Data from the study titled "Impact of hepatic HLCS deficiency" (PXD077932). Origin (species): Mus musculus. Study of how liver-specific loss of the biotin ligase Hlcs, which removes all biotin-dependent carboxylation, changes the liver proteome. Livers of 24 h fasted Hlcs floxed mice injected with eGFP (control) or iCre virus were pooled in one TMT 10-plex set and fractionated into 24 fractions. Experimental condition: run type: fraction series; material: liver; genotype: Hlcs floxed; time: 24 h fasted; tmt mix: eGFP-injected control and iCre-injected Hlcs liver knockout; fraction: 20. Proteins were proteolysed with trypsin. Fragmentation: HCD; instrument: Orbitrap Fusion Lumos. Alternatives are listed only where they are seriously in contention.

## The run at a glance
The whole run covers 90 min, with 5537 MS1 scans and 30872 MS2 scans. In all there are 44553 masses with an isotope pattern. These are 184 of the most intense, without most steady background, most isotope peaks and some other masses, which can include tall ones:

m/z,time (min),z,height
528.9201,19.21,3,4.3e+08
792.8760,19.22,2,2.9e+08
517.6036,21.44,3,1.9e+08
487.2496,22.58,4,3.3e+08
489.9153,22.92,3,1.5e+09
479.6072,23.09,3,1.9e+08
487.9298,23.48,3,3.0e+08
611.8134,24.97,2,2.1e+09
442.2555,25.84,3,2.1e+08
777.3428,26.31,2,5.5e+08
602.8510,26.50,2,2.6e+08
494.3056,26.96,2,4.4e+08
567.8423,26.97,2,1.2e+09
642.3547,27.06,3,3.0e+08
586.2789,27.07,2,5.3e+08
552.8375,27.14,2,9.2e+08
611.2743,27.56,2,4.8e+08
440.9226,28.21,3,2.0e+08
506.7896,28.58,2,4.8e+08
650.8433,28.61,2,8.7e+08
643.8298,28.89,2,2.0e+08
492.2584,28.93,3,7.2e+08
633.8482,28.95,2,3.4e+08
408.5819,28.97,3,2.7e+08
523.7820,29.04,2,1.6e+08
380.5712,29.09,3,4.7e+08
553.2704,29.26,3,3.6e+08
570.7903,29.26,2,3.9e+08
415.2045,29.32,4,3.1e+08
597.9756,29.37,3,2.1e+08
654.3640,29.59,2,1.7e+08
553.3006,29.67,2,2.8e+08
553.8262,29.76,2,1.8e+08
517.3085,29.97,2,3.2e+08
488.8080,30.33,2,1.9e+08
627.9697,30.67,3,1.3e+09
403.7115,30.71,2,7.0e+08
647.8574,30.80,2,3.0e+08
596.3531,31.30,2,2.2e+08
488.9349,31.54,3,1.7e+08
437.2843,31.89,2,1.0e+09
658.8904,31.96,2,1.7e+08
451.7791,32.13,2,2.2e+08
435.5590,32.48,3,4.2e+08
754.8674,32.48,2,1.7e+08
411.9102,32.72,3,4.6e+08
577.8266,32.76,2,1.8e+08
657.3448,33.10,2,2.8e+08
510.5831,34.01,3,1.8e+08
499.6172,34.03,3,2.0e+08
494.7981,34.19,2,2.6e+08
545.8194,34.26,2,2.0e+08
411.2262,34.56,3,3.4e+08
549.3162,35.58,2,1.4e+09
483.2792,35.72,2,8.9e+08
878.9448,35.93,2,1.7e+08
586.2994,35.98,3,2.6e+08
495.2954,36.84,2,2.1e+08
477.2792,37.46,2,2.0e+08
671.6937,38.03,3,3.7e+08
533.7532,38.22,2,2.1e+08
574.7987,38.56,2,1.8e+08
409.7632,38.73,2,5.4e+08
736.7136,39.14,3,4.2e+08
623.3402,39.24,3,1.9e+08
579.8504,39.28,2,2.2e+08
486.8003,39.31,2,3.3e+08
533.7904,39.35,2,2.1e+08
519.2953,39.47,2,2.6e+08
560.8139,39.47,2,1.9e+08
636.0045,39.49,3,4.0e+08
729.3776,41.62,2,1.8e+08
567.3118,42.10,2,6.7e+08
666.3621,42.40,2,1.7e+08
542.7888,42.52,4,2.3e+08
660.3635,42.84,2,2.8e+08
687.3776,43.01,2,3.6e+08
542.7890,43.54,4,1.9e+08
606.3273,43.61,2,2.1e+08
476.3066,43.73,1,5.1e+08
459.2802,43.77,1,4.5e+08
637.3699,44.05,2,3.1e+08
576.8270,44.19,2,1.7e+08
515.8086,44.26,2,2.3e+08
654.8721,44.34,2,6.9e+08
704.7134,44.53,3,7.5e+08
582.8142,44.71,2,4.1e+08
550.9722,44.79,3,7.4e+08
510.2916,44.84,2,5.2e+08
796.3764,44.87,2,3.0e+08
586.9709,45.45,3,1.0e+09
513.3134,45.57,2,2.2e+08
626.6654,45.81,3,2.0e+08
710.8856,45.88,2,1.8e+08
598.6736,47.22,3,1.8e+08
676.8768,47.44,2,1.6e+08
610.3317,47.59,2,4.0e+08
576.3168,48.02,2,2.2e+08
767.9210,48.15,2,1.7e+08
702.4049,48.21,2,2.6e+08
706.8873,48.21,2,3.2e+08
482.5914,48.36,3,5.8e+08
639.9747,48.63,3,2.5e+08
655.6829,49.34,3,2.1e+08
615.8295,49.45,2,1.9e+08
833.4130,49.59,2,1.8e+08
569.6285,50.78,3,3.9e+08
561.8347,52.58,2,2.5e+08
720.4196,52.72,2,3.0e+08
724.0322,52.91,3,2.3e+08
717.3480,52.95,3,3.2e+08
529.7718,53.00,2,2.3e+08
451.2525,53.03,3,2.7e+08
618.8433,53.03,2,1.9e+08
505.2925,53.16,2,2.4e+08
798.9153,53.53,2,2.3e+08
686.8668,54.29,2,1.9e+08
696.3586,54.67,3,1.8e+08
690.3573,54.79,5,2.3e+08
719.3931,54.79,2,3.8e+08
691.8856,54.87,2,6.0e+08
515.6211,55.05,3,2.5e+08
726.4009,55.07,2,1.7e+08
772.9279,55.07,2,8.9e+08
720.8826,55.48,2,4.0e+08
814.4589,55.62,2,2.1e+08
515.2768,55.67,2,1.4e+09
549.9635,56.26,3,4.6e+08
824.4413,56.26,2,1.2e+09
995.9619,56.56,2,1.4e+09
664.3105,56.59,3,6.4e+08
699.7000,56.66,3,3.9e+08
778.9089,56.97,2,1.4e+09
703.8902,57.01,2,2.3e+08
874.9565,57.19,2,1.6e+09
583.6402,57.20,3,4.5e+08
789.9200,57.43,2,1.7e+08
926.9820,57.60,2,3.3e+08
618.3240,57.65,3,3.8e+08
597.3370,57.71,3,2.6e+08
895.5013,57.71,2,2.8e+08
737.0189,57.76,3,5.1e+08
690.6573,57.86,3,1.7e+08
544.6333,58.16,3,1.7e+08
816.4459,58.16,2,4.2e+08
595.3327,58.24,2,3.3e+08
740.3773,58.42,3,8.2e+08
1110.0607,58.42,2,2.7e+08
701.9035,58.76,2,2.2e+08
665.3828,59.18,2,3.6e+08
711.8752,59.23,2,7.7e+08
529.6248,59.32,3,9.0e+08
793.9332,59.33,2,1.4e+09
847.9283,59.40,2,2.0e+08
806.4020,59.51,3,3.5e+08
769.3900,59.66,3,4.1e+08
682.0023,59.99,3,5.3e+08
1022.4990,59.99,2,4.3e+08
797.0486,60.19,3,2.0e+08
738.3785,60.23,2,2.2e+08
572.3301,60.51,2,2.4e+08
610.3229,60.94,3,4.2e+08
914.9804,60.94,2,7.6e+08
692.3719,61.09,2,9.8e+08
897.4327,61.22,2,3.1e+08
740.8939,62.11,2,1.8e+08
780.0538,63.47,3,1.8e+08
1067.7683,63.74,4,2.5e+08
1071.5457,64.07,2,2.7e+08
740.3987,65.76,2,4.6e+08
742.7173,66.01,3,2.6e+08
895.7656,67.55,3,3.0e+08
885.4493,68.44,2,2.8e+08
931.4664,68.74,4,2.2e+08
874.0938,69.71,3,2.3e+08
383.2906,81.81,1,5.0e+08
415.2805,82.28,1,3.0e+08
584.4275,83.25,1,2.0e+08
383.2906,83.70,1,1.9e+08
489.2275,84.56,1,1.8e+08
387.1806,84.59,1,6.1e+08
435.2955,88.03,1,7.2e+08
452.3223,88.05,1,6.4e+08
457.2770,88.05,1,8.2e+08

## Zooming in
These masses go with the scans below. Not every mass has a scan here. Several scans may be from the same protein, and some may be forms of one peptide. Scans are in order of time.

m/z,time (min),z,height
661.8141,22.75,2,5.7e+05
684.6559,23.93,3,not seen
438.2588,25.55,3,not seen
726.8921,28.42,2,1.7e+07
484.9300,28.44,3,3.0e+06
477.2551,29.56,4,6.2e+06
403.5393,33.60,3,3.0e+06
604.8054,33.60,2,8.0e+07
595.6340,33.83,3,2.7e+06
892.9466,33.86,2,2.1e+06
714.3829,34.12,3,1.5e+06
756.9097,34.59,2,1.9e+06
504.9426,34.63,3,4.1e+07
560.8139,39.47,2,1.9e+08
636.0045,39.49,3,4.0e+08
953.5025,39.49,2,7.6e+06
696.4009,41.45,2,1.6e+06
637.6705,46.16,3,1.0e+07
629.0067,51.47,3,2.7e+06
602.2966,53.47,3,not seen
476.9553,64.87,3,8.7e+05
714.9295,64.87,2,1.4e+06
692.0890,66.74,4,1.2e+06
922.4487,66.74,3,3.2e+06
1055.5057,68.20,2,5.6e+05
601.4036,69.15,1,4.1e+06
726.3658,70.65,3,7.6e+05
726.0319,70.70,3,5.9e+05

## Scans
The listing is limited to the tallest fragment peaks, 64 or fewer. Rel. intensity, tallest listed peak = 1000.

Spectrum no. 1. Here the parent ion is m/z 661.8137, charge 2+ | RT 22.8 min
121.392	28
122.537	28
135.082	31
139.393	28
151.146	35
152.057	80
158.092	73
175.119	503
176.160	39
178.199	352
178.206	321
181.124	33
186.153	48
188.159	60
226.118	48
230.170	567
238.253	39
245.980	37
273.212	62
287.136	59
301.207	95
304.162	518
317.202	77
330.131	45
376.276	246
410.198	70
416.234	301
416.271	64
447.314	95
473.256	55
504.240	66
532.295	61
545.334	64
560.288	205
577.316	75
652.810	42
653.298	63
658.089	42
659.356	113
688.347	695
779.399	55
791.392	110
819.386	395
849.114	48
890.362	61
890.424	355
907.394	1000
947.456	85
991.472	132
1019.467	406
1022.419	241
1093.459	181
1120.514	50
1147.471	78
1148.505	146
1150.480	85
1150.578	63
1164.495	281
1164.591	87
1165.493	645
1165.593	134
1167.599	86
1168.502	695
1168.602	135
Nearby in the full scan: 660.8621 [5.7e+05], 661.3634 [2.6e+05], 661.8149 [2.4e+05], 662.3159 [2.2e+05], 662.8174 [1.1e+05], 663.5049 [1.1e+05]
Interpreted peaks:
175.12	y1
304.16	y2
504.24	y4
907.39	y8
1022.42	y9
301.21	b1
416.23	b2
473.26	b3
560.29	b4
688.35	b5
819.39	b6
890.42	b7
1019.47	b8
1148.51	b9
158.09	y1-17
287.14	y2-17
890.36	y8-17
273.21	a1
532.30	a4
791.39	a6
991.47	a8
1120.51	a9
652.81	p-18^2
653.30	p-17^2
330.13	AEE internal
230.17	cleaved tag
Candidate peptides:
- [TMT6plex]-ADGSQMAEER: 99%

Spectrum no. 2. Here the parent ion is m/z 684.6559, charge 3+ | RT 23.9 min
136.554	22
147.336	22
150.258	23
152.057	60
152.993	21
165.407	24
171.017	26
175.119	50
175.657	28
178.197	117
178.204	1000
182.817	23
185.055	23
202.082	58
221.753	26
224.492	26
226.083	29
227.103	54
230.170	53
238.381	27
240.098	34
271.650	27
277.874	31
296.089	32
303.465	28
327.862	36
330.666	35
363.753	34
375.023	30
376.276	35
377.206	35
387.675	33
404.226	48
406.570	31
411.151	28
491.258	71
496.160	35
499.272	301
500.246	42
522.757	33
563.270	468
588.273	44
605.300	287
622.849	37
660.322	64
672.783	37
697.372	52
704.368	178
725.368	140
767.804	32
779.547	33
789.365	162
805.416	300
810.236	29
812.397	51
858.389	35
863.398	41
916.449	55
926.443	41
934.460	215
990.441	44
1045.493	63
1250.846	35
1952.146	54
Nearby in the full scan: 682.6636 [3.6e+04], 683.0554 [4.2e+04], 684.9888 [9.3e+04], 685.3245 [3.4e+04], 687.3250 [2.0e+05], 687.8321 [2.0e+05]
Interpreted peaks:
175.12	y1
404.23	y4
491.26	y5
605.30	y6
704.37	y7
805.42	y8
934.46	y9
377.21	b1
563.27	b3
660.32	b4
789.37	b5
990.44	b7
588.27	y6-17
916.45	y9-18
1045.49	y10-17
522.76	y10-18^2
499.27	b3-64
725.37	b5-64
812.40	b6-64
858.39	b6-18
926.44	b7-64
202.08	SN internal
227.10	PE internal
230.17	cleaved tag
Candidate peptides:
- [TMT6plex]-M[Oxidation]ADPESNQETVNSSAAR: 99%

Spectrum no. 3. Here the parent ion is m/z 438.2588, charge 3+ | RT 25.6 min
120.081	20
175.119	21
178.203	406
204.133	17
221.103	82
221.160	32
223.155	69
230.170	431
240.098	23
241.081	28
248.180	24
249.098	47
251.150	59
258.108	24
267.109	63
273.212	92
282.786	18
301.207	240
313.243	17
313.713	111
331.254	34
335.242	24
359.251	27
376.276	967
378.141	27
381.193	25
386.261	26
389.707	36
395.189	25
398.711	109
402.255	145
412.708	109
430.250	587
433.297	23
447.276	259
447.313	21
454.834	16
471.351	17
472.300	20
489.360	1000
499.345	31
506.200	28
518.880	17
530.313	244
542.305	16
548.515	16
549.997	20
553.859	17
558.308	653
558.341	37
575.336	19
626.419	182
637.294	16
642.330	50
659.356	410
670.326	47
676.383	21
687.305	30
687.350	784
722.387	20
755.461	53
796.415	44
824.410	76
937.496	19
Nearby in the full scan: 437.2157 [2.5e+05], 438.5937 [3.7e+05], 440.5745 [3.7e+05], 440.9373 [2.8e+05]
Interpreted peaks:
376.28	y1
489.36	y2
626.42	y3
313.71	y3^2
755.46	y4
301.21	b1
430.25	b2
558.31	b3
687.35	b4
824.41	b5
412.71	b5^2
937.50	b6
359.25	y1-17
471.35	y2-18
670.33	b4-17
273.21	a1
402.26	a2
530.31	a3
659.36	a4
796.42	a5
223.16	HL-28 internal
240.10	EQ-18 internal
249.10	EH-18 internal
251.15	HL internal
258.11	EQ internal
267.11	EH internal
230.17	cleaved tag
Candidate peptides:
- [TMT6plex]-AEQEHLK[TMT6plex]: 90%

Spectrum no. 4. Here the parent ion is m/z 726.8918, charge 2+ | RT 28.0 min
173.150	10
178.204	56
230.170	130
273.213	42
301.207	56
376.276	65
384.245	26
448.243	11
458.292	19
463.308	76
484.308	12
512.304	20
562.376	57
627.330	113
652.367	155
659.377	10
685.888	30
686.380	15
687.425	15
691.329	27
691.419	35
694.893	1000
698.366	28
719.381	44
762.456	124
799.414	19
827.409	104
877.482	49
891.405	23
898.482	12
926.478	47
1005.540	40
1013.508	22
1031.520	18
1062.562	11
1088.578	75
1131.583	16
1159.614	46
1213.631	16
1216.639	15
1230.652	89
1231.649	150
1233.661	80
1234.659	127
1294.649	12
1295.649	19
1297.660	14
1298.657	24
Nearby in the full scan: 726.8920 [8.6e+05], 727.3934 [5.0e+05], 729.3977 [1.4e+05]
Interpreted peaks:
376.28	y1
463.31	y2
562.38	y3
691.42	y4
762.46	y5
877.48	y6
1005.54	y7
301.21	b1
448.24	b2
691.33	b4
891.41	b6
1088.58	y8-64
384.25	b2-64
512.30	b3-64
627.33	b4-64
698.37	b5-64
827.41	b6-64
926.48	b7-64
1013.51	b8-64
273.21	a1
694.89	p-64^2
230.17	cleaved tag
Candidate peptides:
- [TMT6plex]-AM[Oxidation]QDAEVSK[TMT6plex]: 99%

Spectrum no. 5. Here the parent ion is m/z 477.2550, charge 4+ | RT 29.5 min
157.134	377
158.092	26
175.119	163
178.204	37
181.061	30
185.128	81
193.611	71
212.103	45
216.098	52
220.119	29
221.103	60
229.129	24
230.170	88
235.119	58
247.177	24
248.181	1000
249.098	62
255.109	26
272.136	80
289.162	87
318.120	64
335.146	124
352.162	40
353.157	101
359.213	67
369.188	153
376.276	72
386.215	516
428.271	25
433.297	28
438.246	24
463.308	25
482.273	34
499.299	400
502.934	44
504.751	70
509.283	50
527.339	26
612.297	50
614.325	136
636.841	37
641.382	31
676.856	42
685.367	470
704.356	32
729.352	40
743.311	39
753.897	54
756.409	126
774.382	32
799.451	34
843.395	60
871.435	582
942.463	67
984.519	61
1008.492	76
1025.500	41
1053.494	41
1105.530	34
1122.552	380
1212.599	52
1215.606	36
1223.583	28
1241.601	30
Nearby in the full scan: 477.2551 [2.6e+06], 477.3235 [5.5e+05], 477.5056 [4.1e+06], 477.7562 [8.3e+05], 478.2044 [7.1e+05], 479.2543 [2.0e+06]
Interpreted peaks:
175.12	y1
289.16	y2
386.22	y3
193.61	y3^2
499.30	y4
614.33	y5
729.35	y6
843.40	y7
942.46	y8
704.36	b11^2
158.09	y1-17
272.14	y2-17
369.19	y3-17
482.27	y4-17
1025.50	y9-18
1122.55	y10-18
335.15	SQH-18 internal
353.16	SQH internal
230.17	cleaved tag
Candidate peptides:
- [TMT6plex]-ALSQHPTVNDDLPNR: 99%

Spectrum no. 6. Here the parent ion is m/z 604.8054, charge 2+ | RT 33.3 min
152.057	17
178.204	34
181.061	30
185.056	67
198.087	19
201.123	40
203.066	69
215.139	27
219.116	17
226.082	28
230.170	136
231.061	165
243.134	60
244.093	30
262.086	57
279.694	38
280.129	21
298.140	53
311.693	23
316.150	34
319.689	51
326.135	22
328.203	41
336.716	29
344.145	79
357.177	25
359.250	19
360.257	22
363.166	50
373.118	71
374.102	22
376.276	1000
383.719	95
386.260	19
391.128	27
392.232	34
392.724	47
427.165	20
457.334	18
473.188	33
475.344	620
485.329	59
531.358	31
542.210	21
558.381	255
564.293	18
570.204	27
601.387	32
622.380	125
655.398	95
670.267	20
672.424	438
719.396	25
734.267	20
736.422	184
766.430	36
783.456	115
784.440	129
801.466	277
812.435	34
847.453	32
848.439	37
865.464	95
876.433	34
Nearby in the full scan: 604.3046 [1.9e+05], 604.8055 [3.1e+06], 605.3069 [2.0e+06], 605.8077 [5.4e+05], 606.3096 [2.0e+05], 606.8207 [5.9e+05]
Interpreted peaks:
376.28	y1
475.34	y2
622.38	y3
736.42	y4
865.46	y5
231.06	b2
344.15	b3
473.19	b4
734.27	b6
359.25	y1-17
457.33	y2-18
558.38	y3-64
672.42	y4-64
719.40	y4-17
801.47	y5-64
847.45	y5-18
848.44	y5-17
326.14	b3-18
570.20	b5-17
670.27	b6-64
203.07	a2
316.15	a3
215.14	IE-28 internal
226.08	EN-18 internal
243.13	IE internal
244.09	EN internal
262.09	NM[Oxidation] internal
357.18	IEN internal
373.12	ENM[Oxidation]-18 internal
391.13	ENM[Oxidation] internal
230.17	cleaved tag
Candidate peptides:
- DDIENM[Oxidation]VK[TMT6plex]: 99%

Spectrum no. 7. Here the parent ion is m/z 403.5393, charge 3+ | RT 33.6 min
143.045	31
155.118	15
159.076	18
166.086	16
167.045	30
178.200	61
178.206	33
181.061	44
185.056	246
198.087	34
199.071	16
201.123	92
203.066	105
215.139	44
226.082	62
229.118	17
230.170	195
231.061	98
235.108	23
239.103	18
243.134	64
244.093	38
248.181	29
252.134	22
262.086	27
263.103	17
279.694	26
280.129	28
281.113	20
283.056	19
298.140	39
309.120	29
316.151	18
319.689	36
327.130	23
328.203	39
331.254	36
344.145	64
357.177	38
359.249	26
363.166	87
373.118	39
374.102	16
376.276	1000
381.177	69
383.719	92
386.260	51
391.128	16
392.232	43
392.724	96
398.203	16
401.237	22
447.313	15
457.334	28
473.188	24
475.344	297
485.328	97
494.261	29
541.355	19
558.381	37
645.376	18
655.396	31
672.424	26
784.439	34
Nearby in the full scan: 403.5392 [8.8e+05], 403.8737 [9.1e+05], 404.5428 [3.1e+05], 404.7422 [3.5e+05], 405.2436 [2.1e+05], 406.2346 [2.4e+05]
The same neutral mass as scan 6, at another charge and at about the same time. Shared peaks include that scan's b2, b3, b4, y1 and y2.
Interpreted peaks:
376.28	y1
475.34	y2
231.06	b2
344.15	b3
473.19	b4
359.25	y1-17
457.33	y2-18
558.38	y3-64
672.42	y4-64
203.07	a2
316.15	a3
201.12	DI-28 internal
215.14	IE-28 internal
226.08	EN-18 internal
229.12	DI internal
243.13	IE internal
244.09	EN internal
262.09	NM[Oxidation] internal
357.18	IEN internal
373.12	ENM[Oxidation]-18 internal
391.13	ENM[Oxidation] internal
230.17	cleaved tag
Candidate peptides:
- DDIENM[Oxidation]VK[TMT6plex]: 99%

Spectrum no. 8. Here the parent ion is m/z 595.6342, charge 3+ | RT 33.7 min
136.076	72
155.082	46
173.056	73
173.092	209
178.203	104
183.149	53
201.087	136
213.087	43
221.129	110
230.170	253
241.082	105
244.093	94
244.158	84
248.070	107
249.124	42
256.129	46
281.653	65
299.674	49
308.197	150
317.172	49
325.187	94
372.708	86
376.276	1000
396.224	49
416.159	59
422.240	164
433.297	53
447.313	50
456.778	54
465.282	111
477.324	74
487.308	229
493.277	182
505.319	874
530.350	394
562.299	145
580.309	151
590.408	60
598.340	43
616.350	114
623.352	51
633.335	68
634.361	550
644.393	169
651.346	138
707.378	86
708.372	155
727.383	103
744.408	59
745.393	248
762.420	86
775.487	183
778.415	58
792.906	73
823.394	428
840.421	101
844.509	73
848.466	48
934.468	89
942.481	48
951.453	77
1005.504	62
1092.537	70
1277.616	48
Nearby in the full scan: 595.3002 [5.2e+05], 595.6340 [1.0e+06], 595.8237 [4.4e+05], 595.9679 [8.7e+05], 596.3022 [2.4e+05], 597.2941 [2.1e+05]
Interpreted peaks:
376.28	y1
505.32	y2
634.36	y3
762.42	y4
934.47	y6
1005.50	y7
1092.54	y8
1277.62	y10
792.91	y13^2
201.09	b2
487.31	y2-18
244.16	y2-18^2
616.35	y3-18
744.41	y4-18
745.39	y4-17
372.71	y4-18^2
173.09	a2
173.06	GD internal
244.09	DQ internal
308.20	PPL internal
325.19	PLN internal
396.22	PLNA internal
422.24	PPLN internal
493.28	PPLNA internal
580.31	PPLNAS internal
230.17	cleaved tag
Candidate peptides:
- AEPPLNASAGDQEEK[TMT6plex]: 99%

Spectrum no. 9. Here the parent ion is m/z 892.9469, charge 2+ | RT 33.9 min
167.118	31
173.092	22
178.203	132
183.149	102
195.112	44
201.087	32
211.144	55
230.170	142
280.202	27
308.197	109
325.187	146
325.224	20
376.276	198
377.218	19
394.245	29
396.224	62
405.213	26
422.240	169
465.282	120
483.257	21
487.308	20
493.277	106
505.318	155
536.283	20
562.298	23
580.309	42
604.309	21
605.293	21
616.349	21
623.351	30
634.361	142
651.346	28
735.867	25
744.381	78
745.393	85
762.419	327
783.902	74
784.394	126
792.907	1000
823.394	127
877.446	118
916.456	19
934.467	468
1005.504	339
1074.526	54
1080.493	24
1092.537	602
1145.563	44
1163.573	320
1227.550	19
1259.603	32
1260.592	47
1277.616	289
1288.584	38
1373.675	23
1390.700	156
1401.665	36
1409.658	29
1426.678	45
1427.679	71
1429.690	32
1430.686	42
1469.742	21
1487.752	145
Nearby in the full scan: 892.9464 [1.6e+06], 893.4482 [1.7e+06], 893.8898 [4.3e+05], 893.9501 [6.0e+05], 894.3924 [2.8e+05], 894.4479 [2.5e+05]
The same neutral mass as scan 8, at another charge and at about the same time. Shared peaks include that scan's y2, y3, y4, y6, y7, y8, y10 and y13^2.
Interpreted peaks:
376.28	y1
505.32	y2
634.36	y3
762.42	y4
877.45	y5
934.47	y6
1005.50	y7
1092.54	y8
1163.57	y9
1277.62	y10
1390.70	y11
1487.75	y12
744.38	y12^2
792.91	y13^2
201.09	b2
487.31	y2-18
616.35	y3-18
745.39	y4-17
916.46	y6-18
1074.53	y8-18
1145.56	y9-18
1259.60	y10-18
1260.59	y10-17
1373.68	y11-17
1469.74	y12-18
735.87	y12-17^2
783.90	y13-18^2
784.39	y13-17^2
604.31	b6-18
605.29	b6-17
173.09	a2
167.12	PP-28 internal
183.15	PL-28 internal
195.11	PP internal
211.14	PL internal
308.20	PPL internal
325.19	PLN internal
396.22	PLNA internal
422.24	PPLN internal
483.26	PLNAS internal
493.28	PPLNA internal
580.31	PPLNAS internal
230.17	cleaved tag
Candidate peptides:
- AEPPLNASAGDQEEK[TMT6plex]: 99%

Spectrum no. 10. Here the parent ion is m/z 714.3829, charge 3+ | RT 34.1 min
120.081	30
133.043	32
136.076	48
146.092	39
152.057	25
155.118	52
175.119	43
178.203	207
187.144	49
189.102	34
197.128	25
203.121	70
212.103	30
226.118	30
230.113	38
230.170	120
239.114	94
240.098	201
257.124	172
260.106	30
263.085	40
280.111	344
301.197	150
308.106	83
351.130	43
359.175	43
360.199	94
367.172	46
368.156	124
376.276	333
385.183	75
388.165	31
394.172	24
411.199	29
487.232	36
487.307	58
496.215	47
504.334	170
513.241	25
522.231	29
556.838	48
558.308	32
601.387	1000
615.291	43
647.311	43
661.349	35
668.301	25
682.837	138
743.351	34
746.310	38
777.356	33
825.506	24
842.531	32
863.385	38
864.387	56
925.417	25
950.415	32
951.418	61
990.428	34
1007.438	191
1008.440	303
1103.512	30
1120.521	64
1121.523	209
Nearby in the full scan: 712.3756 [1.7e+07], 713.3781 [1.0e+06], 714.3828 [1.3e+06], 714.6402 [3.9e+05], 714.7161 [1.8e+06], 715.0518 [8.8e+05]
Interpreted peaks:
376.28	y1
504.33	y2
601.39	y3
301.20	y3^2
842.53	y5
359.18	b3
487.23	b4
615.29	b5
743.35	b6
487.31	y2-17
825.51	y5-17
925.42	b8-17
203.12	a2
385.18	QQQ internal
388.17	MQQ internal
513.24	QQQQ internal
230.17	cleaved tag
Candidate peptides:
- VMQQQQQATQQQLPQK[TMT6plex]: 99%

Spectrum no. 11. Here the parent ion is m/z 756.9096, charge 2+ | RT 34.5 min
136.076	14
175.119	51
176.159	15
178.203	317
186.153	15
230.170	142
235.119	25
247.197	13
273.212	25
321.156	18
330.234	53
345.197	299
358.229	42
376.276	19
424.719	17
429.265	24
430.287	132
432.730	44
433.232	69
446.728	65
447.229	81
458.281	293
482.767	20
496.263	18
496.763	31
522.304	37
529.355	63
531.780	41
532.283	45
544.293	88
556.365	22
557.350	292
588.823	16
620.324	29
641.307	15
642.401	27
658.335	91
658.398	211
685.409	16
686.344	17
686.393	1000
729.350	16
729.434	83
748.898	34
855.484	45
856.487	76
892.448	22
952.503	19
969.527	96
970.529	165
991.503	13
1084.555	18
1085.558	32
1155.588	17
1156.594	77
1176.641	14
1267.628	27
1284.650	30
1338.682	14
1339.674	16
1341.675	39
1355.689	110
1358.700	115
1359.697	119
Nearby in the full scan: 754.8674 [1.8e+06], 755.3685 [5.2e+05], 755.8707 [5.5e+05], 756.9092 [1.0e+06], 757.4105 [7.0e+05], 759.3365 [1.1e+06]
Interpreted peaks:
175.12	y1
522.30	y4
855.48	y7
969.53	y8
1084.56	y9
1155.59	y10
358.23	b1
429.27	b2
544.29	b3
658.34	b4
892.45	b6
446.73	b6^2
496.26	b7^2
531.78	b8^2
321.16	y2-17
952.50	y8-17
641.31	b4-17
330.23	a1
136.08	Y immonium
230.17	cleaved tag
532.28	b8^2+i
Candidate peptides:
- [TMT6plex]-QADNPHVALYR: 99%

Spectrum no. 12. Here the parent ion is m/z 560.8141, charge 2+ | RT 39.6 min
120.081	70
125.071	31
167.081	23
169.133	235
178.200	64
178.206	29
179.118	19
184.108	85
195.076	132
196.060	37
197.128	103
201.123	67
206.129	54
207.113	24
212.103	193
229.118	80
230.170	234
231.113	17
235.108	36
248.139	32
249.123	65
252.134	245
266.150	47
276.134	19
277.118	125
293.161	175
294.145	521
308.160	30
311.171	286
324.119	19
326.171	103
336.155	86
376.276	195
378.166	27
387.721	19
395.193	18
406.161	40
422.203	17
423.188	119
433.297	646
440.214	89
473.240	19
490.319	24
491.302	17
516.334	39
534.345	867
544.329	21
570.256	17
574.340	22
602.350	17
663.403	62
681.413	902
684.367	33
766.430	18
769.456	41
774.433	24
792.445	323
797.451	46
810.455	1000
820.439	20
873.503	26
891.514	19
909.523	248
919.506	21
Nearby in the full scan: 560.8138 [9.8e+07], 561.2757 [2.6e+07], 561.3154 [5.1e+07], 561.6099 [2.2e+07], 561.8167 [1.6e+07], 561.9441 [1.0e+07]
Interpreted peaks:
376.28	y1
433.30	y2
534.35	y3
681.41	y4
810.46	y5
909.52	y6
212.10	b2
311.17	b3
440.21	b4
516.33	y3-18
663.40	y4-18
792.45	y5-18
891.51	y6-18
195.08	b2-17
293.16	b3-18
294.15	b3-17
422.20	b4-18
423.19	b4-17
570.26	b5-17
184.11	a2
169.13	PV-28 internal
197.13	PV internal
201.12	VE-28 internal
229.12	VE internal
231.11	FT-18 internal
249.12	FT internal
277.12	EF internal
308.16	PVE-18 internal
326.17	PVE internal
378.17	EFT internal
473.24	PVEF internal
120.08	F immonium
230.17	cleaved tag
Candidate peptides:
- NPVEFTGK[TMT6plex]: 99%

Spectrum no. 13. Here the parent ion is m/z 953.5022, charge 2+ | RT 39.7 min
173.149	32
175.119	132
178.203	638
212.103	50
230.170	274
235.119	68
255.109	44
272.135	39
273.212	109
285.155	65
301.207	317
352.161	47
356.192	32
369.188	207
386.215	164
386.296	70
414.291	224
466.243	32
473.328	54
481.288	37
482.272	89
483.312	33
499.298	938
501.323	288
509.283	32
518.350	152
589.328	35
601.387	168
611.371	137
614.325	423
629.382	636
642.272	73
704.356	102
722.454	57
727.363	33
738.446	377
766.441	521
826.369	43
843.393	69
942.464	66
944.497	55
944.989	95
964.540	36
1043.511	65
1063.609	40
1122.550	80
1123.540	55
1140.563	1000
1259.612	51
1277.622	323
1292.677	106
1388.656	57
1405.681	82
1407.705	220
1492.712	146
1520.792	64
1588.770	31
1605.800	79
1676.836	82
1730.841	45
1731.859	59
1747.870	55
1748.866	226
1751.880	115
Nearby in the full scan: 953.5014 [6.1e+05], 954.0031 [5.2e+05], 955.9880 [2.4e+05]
Same neutral mass as scan 5, in a different charge state, but 10 min later. The peaks in common include scan 5's b11^2, y1, y3, y4, y5, y7 and y8.
Interpreted peaks:
175.12	y1
386.22	y3
499.30	y4
614.33	y5
843.39	y7
942.46	y8
1043.51	y9
1140.56	y10
1277.62	y11
1405.68	y12
1492.71	y13
1605.80	y14
301.21	b1
414.29	b2
501.32	b3
629.38	b4
766.44	b5
964.54	b7
1063.61	b8
589.33	b9^2
1292.68	b10
1407.71	b11
704.36	b11^2
1520.79	b12
272.14	y2-17
369.19	y3-17
481.29	y4-18
482.27	y4-17
826.37	y7-17
1122.55	y10-18
1123.54	y10-17
1259.61	y11-18
1388.66	y12-17
1588.77	y14-17
483.31	b3-18
611.37	b4-18
273.21	a1
386.30	a2
473.33	a3
601.39	a4
738.45	a5
944.50	p-18^2
944.99	p-17^2
212.10	PN internal
235.12	HP internal
466.24	LSQH internal
642.27	PTVNDD internal
230.17	cleaved tag
Candidate peptides:
- [TMT6plex]-ALSQHPTVNDDLPNR: 99%

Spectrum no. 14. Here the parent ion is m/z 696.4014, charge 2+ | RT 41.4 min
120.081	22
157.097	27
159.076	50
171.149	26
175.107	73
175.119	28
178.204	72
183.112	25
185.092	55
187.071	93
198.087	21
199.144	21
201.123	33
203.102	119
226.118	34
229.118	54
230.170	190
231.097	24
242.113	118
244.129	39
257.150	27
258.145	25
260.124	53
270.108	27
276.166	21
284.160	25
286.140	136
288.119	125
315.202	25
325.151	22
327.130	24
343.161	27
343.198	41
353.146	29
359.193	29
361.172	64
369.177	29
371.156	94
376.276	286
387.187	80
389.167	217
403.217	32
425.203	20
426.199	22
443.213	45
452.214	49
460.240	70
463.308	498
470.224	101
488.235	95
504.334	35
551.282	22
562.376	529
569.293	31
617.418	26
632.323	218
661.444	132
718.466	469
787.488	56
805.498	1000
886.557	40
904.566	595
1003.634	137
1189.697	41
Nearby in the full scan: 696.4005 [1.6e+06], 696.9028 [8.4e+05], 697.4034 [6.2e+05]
Interpreted peaks:
376.28	y1
463.31	y2
562.38	y3
661.44	y4
718.47	y5
805.50	y6
904.57	y7
1003.63	y8
1189.70	y10
203.10	b2
260.12	b3
389.17	b4
488.24	b5
787.49	y6-18
886.56	y7-18
185.09	b2-18
242.11	b3-18
371.16	b4-18
470.22	b5-18
569.29	b6-18
175.11	a2
361.17	a4
460.24	a5
157.10	GV internal
159.08	TG internal
171.15	VV-28 internal
187.07	GE internal
199.14	VV internal
201.12	EV-28 internal
226.12	VSG-18 internal
229.12	EV internal
244.13	VSG internal
270.11	TGE-18 internal
286.14	GEV internal
288.12	TGE internal
343.20	VVSG internal
387.19	TGEV internal
230.17	cleaved tag
Candidate peptides:
- TTGEVVSGVVSK[TMT6plex]: 99%

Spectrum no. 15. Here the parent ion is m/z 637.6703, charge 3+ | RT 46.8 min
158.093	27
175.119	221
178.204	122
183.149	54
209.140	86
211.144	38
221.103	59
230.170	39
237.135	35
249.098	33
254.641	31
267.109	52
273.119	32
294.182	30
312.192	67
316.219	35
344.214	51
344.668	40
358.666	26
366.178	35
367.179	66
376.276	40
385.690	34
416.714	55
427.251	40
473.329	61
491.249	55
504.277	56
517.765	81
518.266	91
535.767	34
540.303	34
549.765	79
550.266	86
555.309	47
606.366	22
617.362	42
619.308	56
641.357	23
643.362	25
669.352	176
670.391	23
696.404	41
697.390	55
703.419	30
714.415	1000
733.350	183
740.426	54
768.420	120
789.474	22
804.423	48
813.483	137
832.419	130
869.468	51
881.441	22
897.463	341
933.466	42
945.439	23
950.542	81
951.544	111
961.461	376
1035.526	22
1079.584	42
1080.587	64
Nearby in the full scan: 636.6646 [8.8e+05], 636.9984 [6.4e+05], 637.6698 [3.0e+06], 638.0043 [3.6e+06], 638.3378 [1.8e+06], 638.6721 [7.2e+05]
Interpreted peaks:
175.12	y1
504.28	y4
617.36	y5
714.42	y6
813.48	y7
950.54	y8
1079.58	y9
344.21	b1
491.25	b2
619.31	b3
733.35	b4
832.42	b5
961.46	b6
549.77	b7^2
158.09	y1-17
273.12	y2-17
696.40	y6-18
697.39	y6-17
427.25	b2-64
555.31	b3-64
669.35	b4-64
768.42	b5-64
897.46	b6-64
316.22	a1
804.42	a5
933.47	a6
183.15	PL-28 internal
209.14	HV-28 internal
211.14	PL internal
237.14	HV internal
249.10	EH-18 internal
267.11	EH internal
294.18	PLT-18 internal
312.19	PLT internal
366.18	VEH internal
540.30	PLTLD internal
230.17	cleaved tag
550.27	b7^2+i
Candidate peptides:
- [TMT6plex]-NM[Oxidation]QNVEHVPLTLDR: 99%

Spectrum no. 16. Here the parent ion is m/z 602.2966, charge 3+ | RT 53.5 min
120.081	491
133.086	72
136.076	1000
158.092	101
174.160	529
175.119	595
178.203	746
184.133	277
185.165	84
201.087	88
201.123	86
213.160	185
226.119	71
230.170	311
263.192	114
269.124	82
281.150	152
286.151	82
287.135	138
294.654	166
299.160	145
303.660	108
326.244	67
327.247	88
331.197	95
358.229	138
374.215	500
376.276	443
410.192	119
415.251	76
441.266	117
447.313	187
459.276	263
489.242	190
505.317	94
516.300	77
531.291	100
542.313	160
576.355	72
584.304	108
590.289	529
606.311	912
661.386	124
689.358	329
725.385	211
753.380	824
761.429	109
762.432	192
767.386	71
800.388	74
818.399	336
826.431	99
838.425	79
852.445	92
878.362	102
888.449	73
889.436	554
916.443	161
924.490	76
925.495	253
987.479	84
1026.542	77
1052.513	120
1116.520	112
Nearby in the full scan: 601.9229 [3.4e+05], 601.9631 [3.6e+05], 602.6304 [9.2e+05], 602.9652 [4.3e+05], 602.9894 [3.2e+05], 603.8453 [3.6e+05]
Interpreted peaks:
175.12	y1
374.22	y3
489.24	y4
590.29	y5
689.36	y6
818.40	y7
889.44	y8
358.23	b1
459.28	b2
606.31	b3
753.38	b4
916.44	b5
987.48	b6
1116.52	b7
158.09	y1-17
286.15	y2-17
287.14	y5-17^2
800.39	y7-18
441.27	b2-18
542.31	b3-64
852.45	b5-64
725.39	a4
888.45	a5
201.09	AE internal
201.12	VT internal
120.08	F immonium
136.08	Y immonium
230.17	cleaved tag
Candidate peptides:
- [TMT6plex]-QTM[Oxidation]FYAEVTDAQR: 99%

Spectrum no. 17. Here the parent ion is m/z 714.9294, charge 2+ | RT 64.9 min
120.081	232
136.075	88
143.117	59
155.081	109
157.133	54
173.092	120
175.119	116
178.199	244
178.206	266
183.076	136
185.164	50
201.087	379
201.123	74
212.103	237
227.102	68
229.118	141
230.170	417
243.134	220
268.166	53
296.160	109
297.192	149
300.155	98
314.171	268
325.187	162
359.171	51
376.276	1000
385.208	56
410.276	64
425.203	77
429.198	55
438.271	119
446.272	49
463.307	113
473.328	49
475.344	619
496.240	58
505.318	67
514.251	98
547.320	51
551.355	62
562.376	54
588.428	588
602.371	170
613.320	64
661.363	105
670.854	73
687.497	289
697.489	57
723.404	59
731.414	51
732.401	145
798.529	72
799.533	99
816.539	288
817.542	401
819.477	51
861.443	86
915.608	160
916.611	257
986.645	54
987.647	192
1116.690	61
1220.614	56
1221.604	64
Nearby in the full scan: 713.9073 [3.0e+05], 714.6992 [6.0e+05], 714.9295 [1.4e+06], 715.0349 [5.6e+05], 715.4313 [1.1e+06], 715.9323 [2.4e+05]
Interpreted peaks:
376.28	y1
475.34	y2
588.43	y3
687.50	y4
816.54	y5
915.61	y6
986.65	y7
201.09	b2
314.17	b3
514.25	b5
613.32	b6
798.53	y5-18
183.08	b2-18
296.16	b3-18
425.20	b4-18
496.24	b5-18
173.09	a2
201.12	VE-28 internal
229.12	VE internal
243.13	LE internal
300.16	EAV internal
385.21	ALEA internal
429.20	EAVE internal
230.17	cleaved tag
Candidate peptides:
- EALEAVEVLVK[TMT6plex]: 99%

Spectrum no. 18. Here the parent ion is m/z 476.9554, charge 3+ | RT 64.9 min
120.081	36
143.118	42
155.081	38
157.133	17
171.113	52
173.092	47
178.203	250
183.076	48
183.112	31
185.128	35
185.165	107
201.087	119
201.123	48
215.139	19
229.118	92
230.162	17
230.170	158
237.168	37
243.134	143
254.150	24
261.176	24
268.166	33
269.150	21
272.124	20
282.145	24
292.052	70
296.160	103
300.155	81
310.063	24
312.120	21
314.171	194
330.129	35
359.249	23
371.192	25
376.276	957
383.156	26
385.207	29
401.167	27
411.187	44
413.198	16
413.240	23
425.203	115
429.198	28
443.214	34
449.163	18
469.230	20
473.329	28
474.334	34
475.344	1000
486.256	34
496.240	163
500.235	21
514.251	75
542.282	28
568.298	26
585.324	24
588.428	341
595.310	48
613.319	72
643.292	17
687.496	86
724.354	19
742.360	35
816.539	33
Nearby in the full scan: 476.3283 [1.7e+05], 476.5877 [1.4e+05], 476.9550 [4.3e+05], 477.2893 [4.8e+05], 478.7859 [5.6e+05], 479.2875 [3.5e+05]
Same neutral mass as scan 17, in a different charge state and at about the same time. Recurring here: that scan's b3, b5, b6, y1, y2, y3, y4 and y5.
Interpreted peaks:
376.28	y1
475.34	y2
588.43	y3
687.50	y4
816.54	y5
201.09	b2
314.17	b3
443.21	b4
514.25	b5
613.32	b6
742.36	b7
359.25	y1-17
183.08	b2-18
296.16	b3-18
425.20	b4-18
496.24	b5-18
595.31	b6-18
724.35	b7-18
173.09	a2
486.26	a5
585.32	a6
143.12	AV-28 internal
157.13	AL-28 internal
171.11	AV internal
185.13	AL internal
201.12	VE-28 internal
215.14	LE-28 internal
229.12	VE internal
243.13	LE internal
282.15	EAV-18 internal
300.16	EAV internal
385.21	ALEA internal
413.24	LEAV internal
429.20	EAVE internal
230.17	cleaved tag
Candidate peptides:
- EALEAVEVLVK[TMT6plex]: 99%

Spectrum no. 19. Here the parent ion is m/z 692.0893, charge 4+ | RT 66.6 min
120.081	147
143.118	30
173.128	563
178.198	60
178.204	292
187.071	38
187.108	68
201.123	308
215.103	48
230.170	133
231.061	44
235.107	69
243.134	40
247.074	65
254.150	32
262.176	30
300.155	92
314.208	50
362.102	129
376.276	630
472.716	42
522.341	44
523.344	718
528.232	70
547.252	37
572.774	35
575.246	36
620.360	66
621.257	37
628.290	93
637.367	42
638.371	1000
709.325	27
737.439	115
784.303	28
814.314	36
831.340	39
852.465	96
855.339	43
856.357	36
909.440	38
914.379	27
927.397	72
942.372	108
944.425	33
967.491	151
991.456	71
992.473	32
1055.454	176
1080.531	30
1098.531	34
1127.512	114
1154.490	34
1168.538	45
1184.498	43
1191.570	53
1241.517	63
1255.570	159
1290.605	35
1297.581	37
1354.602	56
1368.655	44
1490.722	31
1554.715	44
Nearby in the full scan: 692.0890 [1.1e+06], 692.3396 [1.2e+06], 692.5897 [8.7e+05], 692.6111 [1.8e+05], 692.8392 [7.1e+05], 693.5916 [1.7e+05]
Interpreted peaks:
376.28	y1
523.34	y2
262.18	y2^2
638.37	y3
737.44	y4
852.47	y5
967.49	y6
1098.53	y7
201.12	b2
314.21	b3
909.44	b9
1127.51	b11
1255.57	b12
628.29	b12^2
1368.66	b13
1554.72	b15
620.36	y3-18
1080.53	y7-18
992.47	b10-64
1191.57	b12-64
1490.72	b15-64
173.13	a2
187.07	AD internal
187.11	DV-28 internal
215.10	DV internal
231.06	DD internal
243.13	IE internal
247.07	MD internal
300.16	IEG internal
362.10	MDD internal
120.08	F immonium
230.17	cleaved tag
Candidate peptides:
- TVLSANADHM[Oxidation]AQIEGLMDDVDFK[TMT6plex]: 98%

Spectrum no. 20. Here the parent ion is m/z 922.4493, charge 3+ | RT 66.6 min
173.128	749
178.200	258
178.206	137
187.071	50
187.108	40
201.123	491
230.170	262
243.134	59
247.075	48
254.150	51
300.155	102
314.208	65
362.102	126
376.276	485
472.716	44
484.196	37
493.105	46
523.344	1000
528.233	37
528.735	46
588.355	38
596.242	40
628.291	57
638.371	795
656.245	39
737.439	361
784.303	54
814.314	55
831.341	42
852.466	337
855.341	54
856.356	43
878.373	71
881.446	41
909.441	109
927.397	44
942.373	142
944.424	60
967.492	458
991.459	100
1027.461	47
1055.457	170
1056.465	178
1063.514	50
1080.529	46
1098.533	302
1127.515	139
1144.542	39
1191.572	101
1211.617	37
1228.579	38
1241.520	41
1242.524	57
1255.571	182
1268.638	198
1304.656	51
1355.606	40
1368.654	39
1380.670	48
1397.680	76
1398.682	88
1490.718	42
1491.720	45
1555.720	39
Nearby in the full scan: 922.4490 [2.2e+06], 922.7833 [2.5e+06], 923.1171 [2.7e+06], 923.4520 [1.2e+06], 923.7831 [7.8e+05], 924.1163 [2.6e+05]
The same neutral mass as scan 19, at another charge and at about the same time. Recurring here: scan 19's b13, y1, y2, y3, y4, y5, y6 and y7.
Interpreted peaks:
376.28	y1
523.34	y2
638.37	y3
737.44	y4
852.47	y5
967.49	y6
1098.53	y7
1211.62	y8
1268.64	y9
1397.68	y10
201.12	b2
314.21	b3
909.44	b9
1127.52	b11
1255.57	b12
628.29	b12^2
1368.65	b13
1080.53	y7-18
1063.51	b11-64
1191.57	b12-64
1304.66	b13-64
1490.72	b15-64
173.13	a2
881.45	a9
187.07	AD internal
243.13	IE internal
247.08	MD internal
300.16	IEG internal
362.10	MDD internal
484.20	HM[Oxidation]AQ internal
230.17	cleaved tag
1398.68	y10+i
1491.72	b15-64+i
Candidate peptides:
- TVLSANADHM[Oxidation]AQIEGLMDDVDFK[TMT6plex]: 99%

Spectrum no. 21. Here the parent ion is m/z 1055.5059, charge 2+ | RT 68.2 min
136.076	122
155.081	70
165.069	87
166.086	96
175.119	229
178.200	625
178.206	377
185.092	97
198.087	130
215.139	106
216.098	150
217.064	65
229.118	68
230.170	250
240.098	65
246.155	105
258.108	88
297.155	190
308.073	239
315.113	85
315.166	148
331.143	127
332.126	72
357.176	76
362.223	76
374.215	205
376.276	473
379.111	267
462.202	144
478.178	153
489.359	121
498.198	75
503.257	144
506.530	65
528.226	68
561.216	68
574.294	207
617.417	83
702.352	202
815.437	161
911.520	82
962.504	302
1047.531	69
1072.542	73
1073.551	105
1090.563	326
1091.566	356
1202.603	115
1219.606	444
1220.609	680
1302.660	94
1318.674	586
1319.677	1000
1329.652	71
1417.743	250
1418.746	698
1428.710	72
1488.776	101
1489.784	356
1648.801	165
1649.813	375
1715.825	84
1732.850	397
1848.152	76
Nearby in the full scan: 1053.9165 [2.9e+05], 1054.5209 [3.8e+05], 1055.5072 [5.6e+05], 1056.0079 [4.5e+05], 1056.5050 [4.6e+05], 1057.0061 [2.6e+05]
Interpreted peaks:
175.12	y1
246.16	y2
374.22	y3
503.26	y4
574.29	y5
702.35	y6
815.44	y7
962.50	y8
1090.56	y9
1219.61	y10
1318.67	y11
1417.74	y12
1488.78	y13
1648.80	y14
216.10	b2
315.17	b3
462.20	b4
198.09	b2-18
297.16	b3-18
331.14	C[Carbamidomethyl]AV internal
357.18	VEQ internal
379.11	M[Oxidation]C[Carbamidomethyl]A internal
478.18	VM[Oxidation]C[Carbamidomethyl]A internal
1091.57	y9+i
Candidate peptides:
- NTVM[Oxidation]C[Carbamidomethyl]AVVEQFLQAEQAR: 99%

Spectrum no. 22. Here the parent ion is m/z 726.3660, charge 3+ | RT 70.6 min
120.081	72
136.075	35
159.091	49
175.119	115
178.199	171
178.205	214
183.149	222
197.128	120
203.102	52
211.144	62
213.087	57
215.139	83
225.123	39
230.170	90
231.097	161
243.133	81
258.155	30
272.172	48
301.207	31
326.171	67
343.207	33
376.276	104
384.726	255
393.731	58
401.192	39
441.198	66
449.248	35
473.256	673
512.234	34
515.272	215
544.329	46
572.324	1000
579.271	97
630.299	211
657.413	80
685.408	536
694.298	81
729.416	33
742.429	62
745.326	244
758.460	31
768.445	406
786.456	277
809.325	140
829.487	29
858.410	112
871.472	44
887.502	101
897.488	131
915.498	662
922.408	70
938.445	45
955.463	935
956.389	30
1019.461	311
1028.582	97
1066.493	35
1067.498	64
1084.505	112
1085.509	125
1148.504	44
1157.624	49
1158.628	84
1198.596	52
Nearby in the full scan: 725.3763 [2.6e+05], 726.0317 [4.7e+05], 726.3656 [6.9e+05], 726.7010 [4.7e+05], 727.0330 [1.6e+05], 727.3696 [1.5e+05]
Interpreted peaks:
175.12	y1
579.27	y4
694.30	y5
809.33	y6
922.41	y7
1019.46	y8
1148.50	y9
938.45	y16^2
301.21	b1
473.26	b3
572.32	b4
685.41	b5
786.46	b6
915.50	b7
1028.58	b8
1157.62	b9
258.16	y2-64
515.27	y4-64
630.30	y5-64
745.33	y6-64
858.41	y7-64
955.46	y8-64
1084.51	y9-64
768.45	b6-18
897.49	b7-18
544.33	a4
657.41	a5
758.46	a6
887.50	a7
183.15	PI-28 internal
197.13	IT-18 internal
203.10	TE-28 internal
211.14	PI internal
213.09	TE-18 internal
215.14	IT internal
225.12	EL-18 internal
231.10	TE internal
243.13	EL internal
326.17	PID internal
441.20	PIDD internal
512.23	PIDDA internal
159.09	W immonium
230.17	cleaved tag
1085.51	y9-64+i
1158.63	b9+i
Candidate peptides:
- [TMT6plex]-AGDVITELEPIDDAWM[Oxidation]R picked at isotope +1: 98%

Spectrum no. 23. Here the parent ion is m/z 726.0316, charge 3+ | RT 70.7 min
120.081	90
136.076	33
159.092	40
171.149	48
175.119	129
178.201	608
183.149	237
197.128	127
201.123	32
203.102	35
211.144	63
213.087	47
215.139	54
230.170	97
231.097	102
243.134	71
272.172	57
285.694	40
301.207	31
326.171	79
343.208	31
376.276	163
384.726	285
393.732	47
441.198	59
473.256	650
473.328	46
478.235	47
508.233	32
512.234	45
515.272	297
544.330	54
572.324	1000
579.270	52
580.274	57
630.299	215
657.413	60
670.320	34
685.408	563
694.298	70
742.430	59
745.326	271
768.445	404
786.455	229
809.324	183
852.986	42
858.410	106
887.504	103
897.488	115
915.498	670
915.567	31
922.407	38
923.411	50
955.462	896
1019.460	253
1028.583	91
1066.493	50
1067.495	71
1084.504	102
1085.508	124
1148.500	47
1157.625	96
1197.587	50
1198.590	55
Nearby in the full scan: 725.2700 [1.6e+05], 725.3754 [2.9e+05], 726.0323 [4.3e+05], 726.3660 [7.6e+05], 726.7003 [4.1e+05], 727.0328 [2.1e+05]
Interpreted peaks:
175.12	y1
508.23	y3
579.27	y4
694.30	y5
809.32	y6
922.41	y7
1019.46	y8
1148.50	y9
301.21	b1
473.26	b3
572.32	b4
685.41	b5
786.46	b6
915.50	b7
1028.58	b8
1157.63	b9
515.27	y4-64
630.30	y5-64
745.33	y6-64
858.41	y7-64
955.46	y8-64
1084.50	y9-64
1197.59	y10-64
768.45	b6-18
897.49	b7-18
544.33	a4
657.41	a5
887.50	a7
183.15	PI-28 internal
197.13	IT-18 internal
203.10	TE-28 internal
211.14	PI internal
213.09	TE-18 internal
215.14	IT internal
231.10	TE internal
243.13	EL internal
326.17	PID internal
441.20	PIDD internal
512.23	PIDDA internal
159.09	W immonium
230.17	cleaved tag
1085.51	y9-64+i
1198.59	y10-64+i
Candidate peptides:
- [TMT6plex]-AGDVITELEPIDDAWM[Oxidation]R: 99%

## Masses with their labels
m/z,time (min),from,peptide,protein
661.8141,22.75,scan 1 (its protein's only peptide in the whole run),[TMT6plex]-ADGSQMAEER,Naa35 (rests on one peptide)
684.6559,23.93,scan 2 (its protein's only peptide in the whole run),[TMT6plex]-M[Oxidation]ADPESNQETVNSSAAR,Trip12 (rests on one peptide)
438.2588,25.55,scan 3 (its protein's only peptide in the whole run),[TMT6plex]-AEQEHLK[TMT6plex],Saal1 (rests on one peptide)
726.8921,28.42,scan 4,[TMT6plex]-AM[Oxidation]QDAEVSK[TMT6plex],Hspa9
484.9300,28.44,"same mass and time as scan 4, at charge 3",[TMT6plex]-AM[Oxidation]QDAEVSK[TMT6plex],Hspa9
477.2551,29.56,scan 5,[TMT6plex]-ALSQHPTVNDDLPNR,Fmo5
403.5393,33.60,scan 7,DDIENM[Oxidation]VK[TMT6plex],Hspa9
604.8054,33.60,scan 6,DDIENM[Oxidation]VK[TMT6plex],Hspa9
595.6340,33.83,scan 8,AEPPLNASAGDQEEK[TMT6plex],Hyou1
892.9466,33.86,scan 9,AEPPLNASAGDQEEK[TMT6plex],Hyou1
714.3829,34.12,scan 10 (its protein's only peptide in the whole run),VMQQQQQATQQQLPQK[TMT6plex],Sf3a1 (rests on one peptide)
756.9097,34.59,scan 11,[TMT6plex]-QADNPHVALYR,Hyou1
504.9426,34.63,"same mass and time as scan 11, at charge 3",[TMT6plex]-QADNPHVALYR,Hyou1
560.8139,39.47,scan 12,NPVEFTGK[TMT6plex],Fmo5
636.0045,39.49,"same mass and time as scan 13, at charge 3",[TMT6plex]-ALSQHPTVNDDLPNR,Fmo5
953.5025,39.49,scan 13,[TMT6plex]-ALSQHPTVNDDLPNR,Fmo5
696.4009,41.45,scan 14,TTGEVVSGVVSK[TMT6plex],Ckap5
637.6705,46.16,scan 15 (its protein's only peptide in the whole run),[TMT6plex]-NM[Oxidation]QNVEHVPLTLDR,Psmb1 (rests on one peptide)
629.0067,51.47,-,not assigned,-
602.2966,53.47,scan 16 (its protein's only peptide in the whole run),[TMT6plex]-QTM[Oxidation]FYAEVTDAQR,Nudt14 (rests on one peptide)
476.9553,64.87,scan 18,EALEAVEVLVK[TMT6plex],Ckap5
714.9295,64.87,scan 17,EALEAVEVLVK[TMT6plex],Ckap5
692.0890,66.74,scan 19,TVLSANADHM[Oxidation]AQIEGLMDDVDFK[TMT6plex],Hyou1
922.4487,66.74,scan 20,TVLSANADHM[Oxidation]AQIEGLMDDVDFK[TMT6plex],Hyou1
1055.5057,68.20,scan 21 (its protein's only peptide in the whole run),NTVM[Oxidation]C[Carbamidomethyl]AVVEQFLQAEQAR,Trim25 (rests on one peptide)
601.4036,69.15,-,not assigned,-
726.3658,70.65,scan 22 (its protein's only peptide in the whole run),[TMT6plex]-AGDVITELEPIDDAWM[Oxidation]R picked at isotope +1,Sh3d19 (rests on one peptide)
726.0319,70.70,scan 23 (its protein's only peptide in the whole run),[TMT6plex]-AGDVITELEPIDDAWM[Oxidation]R,Sh3d19 (rests on one peptide)

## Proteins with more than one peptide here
- Scans 4, 6 and 7: 2 peptides of Stress-70 protein, mitochondrial (Hspa9, P38647). These scans cover residues 369-377 and 556-563 of its 679 residues.
- Scans 5, 12 and 13: 2 peptides of Flavin-containing monooxygenase 5 (Fmo5, P97872). These scans cover residues 179-186 and 278-292 of its 533 residues.
- Scans 8, 9, 11, 19 and 20: 3 peptides of Hypoxia up-regulated protein 1 (Hyou1, Q9JKR6). These scans cover residues 107-117, 318-340 and 926-940 of its 999 residues.
- Scans 14, 17 and 18: 2 peptides of Cytoskeleton-associated protein 5 (Ckap5, A2AGT5). These scans cover residues 85-96 and 298-308 of its 2032 residues.